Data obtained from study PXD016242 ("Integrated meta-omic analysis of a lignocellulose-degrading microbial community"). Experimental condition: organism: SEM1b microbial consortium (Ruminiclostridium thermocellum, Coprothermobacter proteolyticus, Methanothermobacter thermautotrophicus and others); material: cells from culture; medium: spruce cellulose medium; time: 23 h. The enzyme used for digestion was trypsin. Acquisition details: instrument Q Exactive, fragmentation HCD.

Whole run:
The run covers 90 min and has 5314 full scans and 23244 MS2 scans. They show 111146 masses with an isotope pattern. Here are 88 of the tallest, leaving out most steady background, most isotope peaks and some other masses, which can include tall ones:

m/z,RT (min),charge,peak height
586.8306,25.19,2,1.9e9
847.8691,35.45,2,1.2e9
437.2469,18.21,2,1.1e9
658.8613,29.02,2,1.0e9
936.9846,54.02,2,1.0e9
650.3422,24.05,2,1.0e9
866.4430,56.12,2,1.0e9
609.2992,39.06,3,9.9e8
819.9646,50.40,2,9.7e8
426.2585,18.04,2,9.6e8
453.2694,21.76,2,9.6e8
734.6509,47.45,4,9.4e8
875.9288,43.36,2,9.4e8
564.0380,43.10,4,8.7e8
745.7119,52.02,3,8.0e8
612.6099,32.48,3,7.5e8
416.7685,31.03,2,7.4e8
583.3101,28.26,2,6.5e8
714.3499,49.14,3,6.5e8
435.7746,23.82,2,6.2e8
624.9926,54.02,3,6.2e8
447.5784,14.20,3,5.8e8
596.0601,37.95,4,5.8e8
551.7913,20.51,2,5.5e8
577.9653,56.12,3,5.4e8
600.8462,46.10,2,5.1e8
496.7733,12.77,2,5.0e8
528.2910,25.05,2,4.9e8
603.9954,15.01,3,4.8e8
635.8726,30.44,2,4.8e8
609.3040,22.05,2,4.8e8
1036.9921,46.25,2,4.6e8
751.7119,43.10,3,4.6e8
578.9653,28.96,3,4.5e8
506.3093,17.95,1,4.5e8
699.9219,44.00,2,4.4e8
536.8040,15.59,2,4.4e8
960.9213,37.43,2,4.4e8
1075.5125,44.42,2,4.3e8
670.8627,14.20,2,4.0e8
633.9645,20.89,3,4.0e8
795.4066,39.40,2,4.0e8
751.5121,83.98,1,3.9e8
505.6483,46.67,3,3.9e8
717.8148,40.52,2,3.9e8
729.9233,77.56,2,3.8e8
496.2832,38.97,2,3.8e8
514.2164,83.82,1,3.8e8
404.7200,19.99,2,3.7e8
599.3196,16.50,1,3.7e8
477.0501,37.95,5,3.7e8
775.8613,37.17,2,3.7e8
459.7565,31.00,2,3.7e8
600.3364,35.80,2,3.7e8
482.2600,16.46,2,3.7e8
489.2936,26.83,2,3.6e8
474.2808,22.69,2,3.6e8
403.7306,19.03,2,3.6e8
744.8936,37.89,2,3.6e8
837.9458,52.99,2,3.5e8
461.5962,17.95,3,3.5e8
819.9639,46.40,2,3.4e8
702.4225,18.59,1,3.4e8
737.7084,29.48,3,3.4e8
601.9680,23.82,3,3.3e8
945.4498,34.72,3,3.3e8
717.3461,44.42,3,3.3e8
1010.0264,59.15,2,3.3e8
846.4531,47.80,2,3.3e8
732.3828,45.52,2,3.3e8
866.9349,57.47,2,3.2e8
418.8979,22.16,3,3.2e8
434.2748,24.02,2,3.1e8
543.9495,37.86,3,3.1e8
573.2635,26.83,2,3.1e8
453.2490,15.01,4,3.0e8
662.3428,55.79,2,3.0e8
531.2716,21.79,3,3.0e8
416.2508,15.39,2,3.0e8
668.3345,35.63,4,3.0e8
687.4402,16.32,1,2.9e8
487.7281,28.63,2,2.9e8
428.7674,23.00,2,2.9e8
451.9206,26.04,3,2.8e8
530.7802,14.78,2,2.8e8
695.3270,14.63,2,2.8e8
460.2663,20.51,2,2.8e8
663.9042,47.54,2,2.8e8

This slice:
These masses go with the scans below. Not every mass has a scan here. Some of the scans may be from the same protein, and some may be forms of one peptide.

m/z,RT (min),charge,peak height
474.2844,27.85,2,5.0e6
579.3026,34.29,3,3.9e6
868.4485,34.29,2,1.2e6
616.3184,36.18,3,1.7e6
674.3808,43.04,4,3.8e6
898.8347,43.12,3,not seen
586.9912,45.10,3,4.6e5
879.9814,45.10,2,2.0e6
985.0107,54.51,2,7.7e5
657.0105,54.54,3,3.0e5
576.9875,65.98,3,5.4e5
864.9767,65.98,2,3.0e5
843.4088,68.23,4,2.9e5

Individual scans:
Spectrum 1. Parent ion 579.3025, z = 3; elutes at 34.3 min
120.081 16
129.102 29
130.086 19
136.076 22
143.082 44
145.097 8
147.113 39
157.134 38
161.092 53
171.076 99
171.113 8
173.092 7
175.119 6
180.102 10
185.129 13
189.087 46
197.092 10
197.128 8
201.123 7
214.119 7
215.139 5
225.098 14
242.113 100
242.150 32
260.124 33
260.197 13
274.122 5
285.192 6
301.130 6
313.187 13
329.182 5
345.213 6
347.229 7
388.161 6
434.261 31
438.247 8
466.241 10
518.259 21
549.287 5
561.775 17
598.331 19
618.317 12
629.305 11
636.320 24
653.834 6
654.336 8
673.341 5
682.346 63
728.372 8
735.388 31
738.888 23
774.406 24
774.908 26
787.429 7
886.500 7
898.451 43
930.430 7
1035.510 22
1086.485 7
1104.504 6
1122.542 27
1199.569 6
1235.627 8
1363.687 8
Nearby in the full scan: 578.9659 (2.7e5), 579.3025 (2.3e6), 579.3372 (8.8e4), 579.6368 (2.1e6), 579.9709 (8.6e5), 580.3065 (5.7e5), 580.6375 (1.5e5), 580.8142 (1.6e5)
Peptide: STAIGALSHYVSDSSIK
Certainty: 99%
Explained peaks: b3-H2O (242.113), b2-H2O (171.076), y13 2+ (682.346), a2 (161.092), b2 (189.087), y8 (898.451), y1 (147.113), internal AI-CO (157.134), b3 (260.124), internal AIG (242.150), y7 (735.388), y4 (434.261), y1-H2O (129.102), y10 (1122.542), y15 2+ 13C (774.908), y15 2+ (774.406), y6 (636.320), y14 2+ (738.888), imm. Y (136.076), y9 (1035.510), y9 2+ (518.259), y1-NH3 (130.086), y10 2+ (561.775), internal SH (225.098), internal AI (185.129), y2 (260.197), internal AIGA (313.187), y11 2+ (618.317), internal TA-CO (145.097), y13 (1363.687), y12 2+ 13C (654.336), internal IG (171.113), y11 (1235.627), internal TA (173.092), internal LS (201.123), y3 (347.229), internal HY (301.130), y12 2+ (653.834), internal SHY (388.161), y13-H2O 2+ (673.341), internal GALS (329.182), y5 (549.287)

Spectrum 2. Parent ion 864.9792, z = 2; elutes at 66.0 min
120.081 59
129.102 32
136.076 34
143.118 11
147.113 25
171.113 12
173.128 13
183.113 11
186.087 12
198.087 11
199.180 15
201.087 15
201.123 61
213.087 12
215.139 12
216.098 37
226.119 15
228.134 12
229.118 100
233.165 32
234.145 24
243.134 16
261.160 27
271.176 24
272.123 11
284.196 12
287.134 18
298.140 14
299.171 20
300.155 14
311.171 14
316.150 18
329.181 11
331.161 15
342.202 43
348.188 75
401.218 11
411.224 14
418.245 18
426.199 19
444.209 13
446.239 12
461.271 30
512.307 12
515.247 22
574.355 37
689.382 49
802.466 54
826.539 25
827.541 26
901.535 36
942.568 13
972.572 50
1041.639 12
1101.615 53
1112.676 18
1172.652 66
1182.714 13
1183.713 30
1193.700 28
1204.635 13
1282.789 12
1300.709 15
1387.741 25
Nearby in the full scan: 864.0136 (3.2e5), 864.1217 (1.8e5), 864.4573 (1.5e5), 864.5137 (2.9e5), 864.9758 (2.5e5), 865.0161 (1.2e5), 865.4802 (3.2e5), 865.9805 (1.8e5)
Peptide: IDLSQAEAVIDLINSK
Certainty: 99%
Explained peaks: b2 (229.118), y3 (348.188), y11 (1172.652), a2 (201.123), y7 (802.466), y10 (1101.615), y9 (972.572), y6 (689.382), b3 (342.202), internal SQ (216.098), y5 (574.355), y8 (901.535), y1-H2O (129.102), y4 (461.271), y1 (147.113), y13 (1387.741), y2 (234.145), internal DLS (316.150), internal SQA (287.134), y12 (1300.709), y3-NH3 (331.161), internal AE (201.087), internal LSQ-H2O (311.171), internal DLS-H2O (298.140), b4-H2O (411.224), internal EAV (300.155), internal DLSQ (444.209), internal IN (228.134), internal AV (171.113), internal AVI (284.196), internal SQ-H2O (198.087), internal AV-CO (143.118), internal LSQ (329.181), internal AEA (272.123)
Likely co-fragmented peptide: AGGLFVAAVDPLSLGVLK, charge 2, m/z 864.01; its peaks: b3 (186.087), b4 (299.171), b5 (446.239), y8 (826.539), y12 (1182.714)

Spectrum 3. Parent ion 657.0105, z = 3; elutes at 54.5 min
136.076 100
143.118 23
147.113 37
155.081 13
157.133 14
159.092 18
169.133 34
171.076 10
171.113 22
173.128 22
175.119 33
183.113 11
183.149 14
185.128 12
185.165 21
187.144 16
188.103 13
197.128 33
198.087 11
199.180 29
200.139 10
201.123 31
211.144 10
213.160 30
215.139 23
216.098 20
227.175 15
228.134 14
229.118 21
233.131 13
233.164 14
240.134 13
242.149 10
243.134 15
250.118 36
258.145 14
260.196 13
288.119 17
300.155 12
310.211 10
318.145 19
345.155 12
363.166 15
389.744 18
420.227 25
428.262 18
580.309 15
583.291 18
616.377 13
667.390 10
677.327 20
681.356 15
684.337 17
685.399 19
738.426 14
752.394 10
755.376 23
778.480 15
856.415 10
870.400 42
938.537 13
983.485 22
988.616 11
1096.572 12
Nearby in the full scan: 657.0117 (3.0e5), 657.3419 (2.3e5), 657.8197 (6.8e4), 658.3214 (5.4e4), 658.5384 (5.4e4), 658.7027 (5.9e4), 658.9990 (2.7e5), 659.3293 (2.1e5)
Peptide: NTFINSPVLLDATYC(+57.02)LK
Certainty: 99%
Explained peaks: imm. Y (136.076), y7 (870.400), y1 (147.113), y3 (420.227), y6 (755.376), y8 (983.485), b2 (216.098), b6 (677.327), y4 (583.291), internal DAT (288.119), y5 (684.337), b3 (363.166), y12-H2O 2+ (681.356), y2 (260.196), a2 (188.103), internal LDA (300.155), y9 (1096.572), b3-H2O (345.155), b2-H2O (198.087), b8-NH3 (856.415), internal PVL (310.211)

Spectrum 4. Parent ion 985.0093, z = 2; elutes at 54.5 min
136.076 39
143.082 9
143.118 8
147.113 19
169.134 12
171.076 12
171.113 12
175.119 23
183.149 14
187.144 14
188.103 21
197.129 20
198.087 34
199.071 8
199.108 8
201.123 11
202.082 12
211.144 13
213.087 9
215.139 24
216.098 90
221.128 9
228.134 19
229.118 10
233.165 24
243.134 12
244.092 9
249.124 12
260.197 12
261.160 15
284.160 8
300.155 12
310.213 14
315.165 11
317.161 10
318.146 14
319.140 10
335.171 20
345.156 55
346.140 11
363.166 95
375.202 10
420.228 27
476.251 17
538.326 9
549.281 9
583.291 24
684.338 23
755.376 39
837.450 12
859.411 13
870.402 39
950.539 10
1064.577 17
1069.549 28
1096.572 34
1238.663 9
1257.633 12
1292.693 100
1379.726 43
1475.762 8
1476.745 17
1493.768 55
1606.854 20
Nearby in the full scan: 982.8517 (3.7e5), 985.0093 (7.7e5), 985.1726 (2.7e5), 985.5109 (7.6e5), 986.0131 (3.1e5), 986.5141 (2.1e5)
Same neutral mass as scan 3, at another charge and at about the same time. Shared peaks include scan 3's y1, y2, y3, y4, y5, y6, y7 and y9.
Peptide: NTFINSPVLLDATYC(+57.02)LK
Certainty: 99%
Explained peaks: y11 (1292.693), b3 (363.166), b2 (216.098), y13 (1493.768), b3-H2O (345.156), y12 (1379.726), imm. Y (136.076), y6 (755.376), y7 (870.402), b2-H2O (198.087), y9 (1096.572), y3 (420.228), y4 (583.291), internal FI-CO (233.165), y5 (684.338), a2 (188.103), y14 (1606.854), internal PV (197.129), a3 (335.171), y1 (147.113), internal IN (228.134), b4 (476.251), y13-NH3 (1476.745), internal FI (261.160), internal PVL (310.213), internal PV-CO (169.134), internal NS (202.082), internal LDA (300.155), y2 (260.197), internal TF (249.124), internal INS (315.165), b3-NH3 (346.140), internal LD-CO (201.123), internal FIN (375.202), internal LD (229.118), internal TF-CO (221.128), internal PVLLD (538.326), y13-H2O (1475.762), b2-NH3 (199.071), internal SPV (284.160)

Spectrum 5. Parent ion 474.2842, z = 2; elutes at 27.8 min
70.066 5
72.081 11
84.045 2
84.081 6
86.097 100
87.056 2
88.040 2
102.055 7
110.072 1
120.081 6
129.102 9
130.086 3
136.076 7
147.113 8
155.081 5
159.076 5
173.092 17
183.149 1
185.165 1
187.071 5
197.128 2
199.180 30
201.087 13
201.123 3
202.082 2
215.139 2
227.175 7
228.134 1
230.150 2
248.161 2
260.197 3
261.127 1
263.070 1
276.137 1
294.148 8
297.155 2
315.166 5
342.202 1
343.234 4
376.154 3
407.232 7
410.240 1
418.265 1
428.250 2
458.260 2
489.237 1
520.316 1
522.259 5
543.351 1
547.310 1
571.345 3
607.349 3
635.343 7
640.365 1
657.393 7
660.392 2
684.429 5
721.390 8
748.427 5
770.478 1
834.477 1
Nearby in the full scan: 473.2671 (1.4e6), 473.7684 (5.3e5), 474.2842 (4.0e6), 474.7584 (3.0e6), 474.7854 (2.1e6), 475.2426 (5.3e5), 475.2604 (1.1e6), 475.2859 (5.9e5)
Peptide: LLNSIIM(+15.99)K
Certainty: 99%
Explained peaks: imm. L/I (86.097), a2 (199.180), y1-H2O (129.102), y6 (721.390), y1 (147.113), y2 (294.148), b2 (227.175), y6-CH4SO (657.393), y3 (407.232), imm. K-NH3 (84.081), internal LNS (315.166), y3-CH4SO (343.234), y1-NH3 (130.086), y5 (607.349), internal SI (201.123), y2-CH4SO (230.150), imm. N (87.056), b4 (428.250), internal NS (202.082), internal LNS-H2O (297.155), y5-CH4SO (543.351), internal IM(+15.99) (261.127), y7 (834.477), y7-CH4SO (770.478), y2-H2O (276.137), internal LN (228.134), y4 (520.316), b4-H2O (410.240)

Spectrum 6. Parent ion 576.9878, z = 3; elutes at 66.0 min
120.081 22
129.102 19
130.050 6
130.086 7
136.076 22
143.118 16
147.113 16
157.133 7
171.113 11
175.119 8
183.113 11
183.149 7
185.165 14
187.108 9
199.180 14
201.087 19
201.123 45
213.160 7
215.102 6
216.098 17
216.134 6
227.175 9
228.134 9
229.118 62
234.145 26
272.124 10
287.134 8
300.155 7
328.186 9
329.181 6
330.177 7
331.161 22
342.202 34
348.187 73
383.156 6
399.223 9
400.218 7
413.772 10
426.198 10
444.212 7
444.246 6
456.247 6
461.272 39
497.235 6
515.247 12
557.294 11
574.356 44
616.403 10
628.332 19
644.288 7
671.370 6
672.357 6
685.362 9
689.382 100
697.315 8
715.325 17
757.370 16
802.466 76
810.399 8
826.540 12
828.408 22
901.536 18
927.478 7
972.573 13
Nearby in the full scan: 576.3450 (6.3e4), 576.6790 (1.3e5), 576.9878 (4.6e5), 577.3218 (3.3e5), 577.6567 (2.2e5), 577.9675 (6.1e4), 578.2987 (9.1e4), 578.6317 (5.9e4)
Same neutral mass as scan 2, in a different charge state and at about the same time. Recurring here: scan 2's y2, y3, y4, y5, y6, y7, y8 and y9.
Peptide: IDLSQAEAVIDLINSK
Certainty: 99%
Explained peaks: y6 (689.382), y7 (802.466), y3 (348.187), b2 (229.118), a2 (201.123), y5 (574.356), y4 (461.272), b3 (342.202), y2 (234.145), y3-NH3 (331.161), b8 (828.408), b6 (628.332), y1-H2O (129.102), internal AE (201.087), y8 (901.536), internal SQ (216.098), internal AV-CO (143.118), b7 (757.370), y1 (147.113), internal LI-CO (199.180), internal VI-CO (185.165), y9 (972.573), b5 (557.294), internal AV (171.113), internal AEA (272.124), internal IN (228.134), internal VID (328.186), internal LI (227.175), internal AVID (399.223), y13-H2O 2+ (685.362), internal SQA (287.134), b8-H2O (810.399), internal VI (213.160), internal LSQA (400.218), internal EAV (300.155), b9 (927.478), internal DLSQ (444.212), y1-NH3 (130.086), y3-H2O (330.177), y6-H2O (671.370), internal LSQ (329.181), y4-NH3 (444.246), y2-H2O (216.134), y6-NH3 (672.357), internal DLIN (456.247)

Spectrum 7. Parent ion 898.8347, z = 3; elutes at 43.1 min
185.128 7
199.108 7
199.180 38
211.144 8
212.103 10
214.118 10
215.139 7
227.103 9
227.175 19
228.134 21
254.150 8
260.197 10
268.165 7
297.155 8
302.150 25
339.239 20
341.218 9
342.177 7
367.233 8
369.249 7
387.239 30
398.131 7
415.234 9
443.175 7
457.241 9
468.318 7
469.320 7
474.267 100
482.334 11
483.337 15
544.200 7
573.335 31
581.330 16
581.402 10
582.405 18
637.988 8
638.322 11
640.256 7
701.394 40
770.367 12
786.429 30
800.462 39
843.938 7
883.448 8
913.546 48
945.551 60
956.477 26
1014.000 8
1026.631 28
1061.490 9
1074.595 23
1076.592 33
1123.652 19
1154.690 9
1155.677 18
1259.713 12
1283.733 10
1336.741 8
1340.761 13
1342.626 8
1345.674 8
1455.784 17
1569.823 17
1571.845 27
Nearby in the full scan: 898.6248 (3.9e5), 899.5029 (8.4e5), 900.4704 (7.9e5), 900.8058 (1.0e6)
Peptide: FGPLKPVGLVDPNTGKEPYAVVQLR
Certainty: 90%
Explained peaks: y8 (945.551), y20 2+ (1076.592), y14 2+ (786.429), a4 (387.239), y14 (1571.845), b3 (302.150), y9 (1074.595), internal PLK (339.239), b11 (1123.652), internal PVGLVD (581.330), y11 (1259.713), b4 (415.234), internal VQL (341.218), internal PVGL (367.233), internal PVG (254.150), internal VGLV (369.249), y15 2+ (843.938), internal GPL (268.165)

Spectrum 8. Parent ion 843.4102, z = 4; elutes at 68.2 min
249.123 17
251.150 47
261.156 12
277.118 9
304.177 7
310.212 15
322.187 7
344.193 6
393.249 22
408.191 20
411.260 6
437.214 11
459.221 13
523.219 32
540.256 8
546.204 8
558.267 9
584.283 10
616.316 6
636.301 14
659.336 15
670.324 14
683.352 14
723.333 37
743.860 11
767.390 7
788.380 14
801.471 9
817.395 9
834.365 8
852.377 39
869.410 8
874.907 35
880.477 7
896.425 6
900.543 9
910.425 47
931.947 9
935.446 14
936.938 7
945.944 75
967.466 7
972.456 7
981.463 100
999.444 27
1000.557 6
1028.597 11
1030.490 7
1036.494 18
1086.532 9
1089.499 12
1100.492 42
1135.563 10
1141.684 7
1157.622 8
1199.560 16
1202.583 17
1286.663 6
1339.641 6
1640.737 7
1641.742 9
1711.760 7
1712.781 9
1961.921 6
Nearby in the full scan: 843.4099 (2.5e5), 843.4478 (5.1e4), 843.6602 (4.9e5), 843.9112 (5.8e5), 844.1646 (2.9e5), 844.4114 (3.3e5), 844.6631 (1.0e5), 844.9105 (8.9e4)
Peptide: HLADFVGEGYLHFFDAAAPIVTFESIDM(+15.99)NK
Certainty: 99%
Explained peaks: b18 2+ (981.463), b17 2+ (945.944), b2 (251.150), b16 2+ (910.425), y9 (1100.492), y7 (852.377), y6 (723.333), b15 2+ (874.907), y4 (523.219), y8 (999.444), y3 (408.191), y9-CH4SO (1036.494), internal TF (249.123), b11 (1202.583), y10 (1199.560), y6-CH4SO (659.336), internal PIV (310.212), b6 (683.352), y5 (636.301), y7-CH4SO (788.380), b12 2+ (670.324), y8-CH4SO (935.446), y4-CH4SO (459.221), y2 (261.156), b10 (1089.499), b4 (437.214), b13 2+ (743.860), b5 (584.283), y10-CH4SO (1135.563), internal FE (277.118), b14 2+ (817.395), b20 2+ (1086.532), b8 (869.410), y7-H2O (834.365), y14-H2O 2+ (767.390), b3-H2O (304.177), b17-H2O 2+ (936.938), b18-H2O 2+ (972.456), b3 (322.187), y3-CH4SO (344.193), b18 (1961.921), internal PIVT (411.260), b12 (1339.641)

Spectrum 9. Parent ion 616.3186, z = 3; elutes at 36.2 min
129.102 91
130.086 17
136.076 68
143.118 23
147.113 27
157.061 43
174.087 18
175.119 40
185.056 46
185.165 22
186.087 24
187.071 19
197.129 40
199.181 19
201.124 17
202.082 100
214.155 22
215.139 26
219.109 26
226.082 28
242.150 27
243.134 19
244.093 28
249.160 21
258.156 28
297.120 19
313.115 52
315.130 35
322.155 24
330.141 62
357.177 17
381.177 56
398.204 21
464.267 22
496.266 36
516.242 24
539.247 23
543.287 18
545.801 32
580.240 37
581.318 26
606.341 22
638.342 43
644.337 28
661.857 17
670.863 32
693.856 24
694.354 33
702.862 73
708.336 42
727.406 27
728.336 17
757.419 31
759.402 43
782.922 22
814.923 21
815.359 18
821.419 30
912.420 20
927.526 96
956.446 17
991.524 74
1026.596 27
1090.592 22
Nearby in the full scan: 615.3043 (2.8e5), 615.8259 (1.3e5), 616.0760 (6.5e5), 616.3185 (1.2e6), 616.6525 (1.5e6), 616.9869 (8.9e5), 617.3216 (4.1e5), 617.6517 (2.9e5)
Peptide: SNQLENAVGLLKEEM(+15.99)R
Certainty: 99%
Explained peaks: b2 (202.082), y8-CH4SO (927.526), y8 (991.524), y12 2+ (702.862), b3 (330.141), b3-NH3 (313.115), b2-NH3 (185.056), y13 2+ (759.402), y11 2+ (638.342), y5 (708.336), y1 (175.119), y4 (580.240), y8 2+ (496.266), internal ENA (315.130), y12-NH3 2+ (694.354), y12-CH4SO 2+ (670.863), y9 2+ (545.801), y6-CH4SO (757.419), y6 (821.419), y5-CH4SO (644.337), internal EN (244.093), y2-CH4SO (258.156), internal EN-H2O (226.082), internal QL (242.150), y13-CH4SO 2+ (727.406), y9-CH4SO (1026.596), internal LE-CO (215.139), y10 2+ (581.318), y4-CH4SO (516.242), y2 (322.155), internal NA (186.087), y12-H2O 2+ (693.856), y11-CH4SO 2+ (606.341), internal QL-CO (214.155), y9 (1090.592), y8-CH4SO 2+ (464.267), y14-NH3 2+ (814.923), internal ENA-H2O (297.120), internal LE (243.134), a2 (174.087), internal LEN (357.177)

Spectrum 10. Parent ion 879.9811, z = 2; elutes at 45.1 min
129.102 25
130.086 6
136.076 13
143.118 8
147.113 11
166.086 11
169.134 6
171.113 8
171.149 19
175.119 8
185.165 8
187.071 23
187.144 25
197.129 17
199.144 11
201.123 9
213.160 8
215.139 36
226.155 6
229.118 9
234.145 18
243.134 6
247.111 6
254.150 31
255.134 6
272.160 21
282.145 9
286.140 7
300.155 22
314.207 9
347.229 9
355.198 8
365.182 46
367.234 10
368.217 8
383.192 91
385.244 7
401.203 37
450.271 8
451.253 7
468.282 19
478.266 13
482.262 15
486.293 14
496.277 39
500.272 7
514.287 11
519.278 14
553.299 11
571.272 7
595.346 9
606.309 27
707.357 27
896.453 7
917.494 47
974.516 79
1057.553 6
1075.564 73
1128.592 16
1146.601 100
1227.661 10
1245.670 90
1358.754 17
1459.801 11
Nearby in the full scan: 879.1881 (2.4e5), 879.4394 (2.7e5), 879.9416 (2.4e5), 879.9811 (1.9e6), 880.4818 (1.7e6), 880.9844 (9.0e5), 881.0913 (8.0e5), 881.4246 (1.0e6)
Peptide: EGITIVATGPLTSGDLSK
Certainty: 99%
Explained peaks: y12 (1146.601), b4-H2O (383.192), y13 (1245.670), y10 (974.516), y11 (1075.564), y9 (917.494), b5-H2O (496.277), b4 (401.203), internal IT (215.139), y6 (606.309), y7 (707.357), internal IT-CO (187.144), y1-H2O (129.102), b2 (187.071), b3 (300.155), a3 (272.160), y2 (234.145), y14 (1358.754), internal IT-H2O (197.129), y12-H2O (1128.592), y5 (519.278), a5 (486.293), y15 (1459.801), b5 (514.287), y1 (147.113), y13-H2O (1227.661), y3 (347.229), b3-H2O (282.145), b6-H2O (595.346), internal TIV (314.207), internal LS (201.123), internal DL (229.118), internal IV (213.160), internal IV-CO (185.165), internal GI (171.113), internal GI-CO (143.118), internal GDL (286.140), internal GITI (385.244), internal PLTSGD (571.272), y1-NH3 (130.086), y11-H2O (1057.553)

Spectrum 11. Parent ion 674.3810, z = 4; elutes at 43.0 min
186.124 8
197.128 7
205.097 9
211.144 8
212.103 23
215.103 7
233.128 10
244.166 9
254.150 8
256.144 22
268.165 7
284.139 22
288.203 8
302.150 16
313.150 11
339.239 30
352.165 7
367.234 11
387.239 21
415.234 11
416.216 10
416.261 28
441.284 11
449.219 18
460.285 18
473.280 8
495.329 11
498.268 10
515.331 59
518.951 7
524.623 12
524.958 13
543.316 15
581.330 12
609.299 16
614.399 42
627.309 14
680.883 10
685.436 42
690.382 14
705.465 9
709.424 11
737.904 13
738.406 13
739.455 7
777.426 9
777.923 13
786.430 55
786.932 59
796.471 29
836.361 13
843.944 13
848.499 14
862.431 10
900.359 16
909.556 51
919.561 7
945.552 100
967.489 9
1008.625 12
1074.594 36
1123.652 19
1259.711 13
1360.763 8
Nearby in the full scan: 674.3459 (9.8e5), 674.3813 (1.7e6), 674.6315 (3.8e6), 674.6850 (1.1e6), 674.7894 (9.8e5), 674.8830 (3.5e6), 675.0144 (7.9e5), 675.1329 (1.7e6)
The same neutral mass as scan 7, in a different charge state and at about the same time. Shared peaks include that scan's b3, b4, b11, y8, y9, y11, y14 2+ and y15 2+.
Peptide: FGPLKPVGLVDPNTGKEPYAVVQLR
Certainty: 99%
Explained peaks: y8 (945.552), y14 2+ 13C (786.932), y4 (515.331), y14 2+ (786.430), b9 (909.556), y6 (685.436), y5 (614.399), y9 (1074.594), internal PLK (339.239), b8 (796.471), y3 (416.261), internal PN (212.103), b3-H2O (284.139), a4 (387.239), b11 (1123.652), b3 (302.150), internal PNTGKE (627.309), y7 (848.499), y14-NH3 2+ (777.923), y13 2+ 13C (738.406), y15 2+ (843.944), y14 3+ 13C (524.958), y13 2+ (737.904), y11 (1259.711), y14 3+ (524.623), internal PVGLVD (581.330), b10 (1008.625), internal PVGL (367.234), b4 (415.234), internal PNT (313.150), internal PNTGK (498.268), internal TGKE (416.216), y12 2+ (680.883), b2 (205.097), y14-H2O 2+ (777.426), internal GK (186.124), internal PL (211.144), y8 2+ (473.280), internal PVG (254.150), y2 (288.203), y12 (1360.763), internal GPL (268.165), internal VD (215.103), b7 (739.455), internal PV (197.128)

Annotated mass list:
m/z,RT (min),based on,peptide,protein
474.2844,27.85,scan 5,LLNSIIM(+15.99)K,trmFO
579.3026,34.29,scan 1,STAIGALSHYVSDSSIK,trmFO
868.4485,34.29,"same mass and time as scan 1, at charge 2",STAIGALSHYVSDSSIK,trmFO
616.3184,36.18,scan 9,SNQLENAVGLLKEEM(+15.99)R,trmFO
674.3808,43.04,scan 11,FGPLKPVGLVDPNTGKEPYAVVQLR,trmFO
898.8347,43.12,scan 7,FGPLKPVGLVDPNTGKEPYAVVQLR,trmFO
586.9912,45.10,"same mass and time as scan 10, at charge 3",EGITIVATGPLTSGDLSK,trmFO
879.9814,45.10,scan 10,EGITIVATGPLTSGDLSK,trmFO
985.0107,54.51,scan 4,NTFINSPVLLDATYC(+57.02)LK,trmFO
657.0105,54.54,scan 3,NTFINSPVLLDATYC(+57.02)LK,trmFO
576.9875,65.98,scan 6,IDLSQAEAVIDLINSK,mnmE
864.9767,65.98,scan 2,IDLSQAEAVIDLINSK,mnmE
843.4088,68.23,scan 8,HLADFVGEGYLHFFDAAAPIVTFESIDM(+15.99)NK,trmFO

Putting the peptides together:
- Scans 1, 3, 4, 5, 7, 8, 9, 10 and 11: 7 peptides of Methylenetetrahydrofolate--tRNA-(uracil-5-)-methyltransferase TrmFO (trmFO, A3DCM0, Acetivibrio thermocellus). These scans cover residues 58-81, 128-175, 242-266, 313-329 and 375-391 of its 436 residues.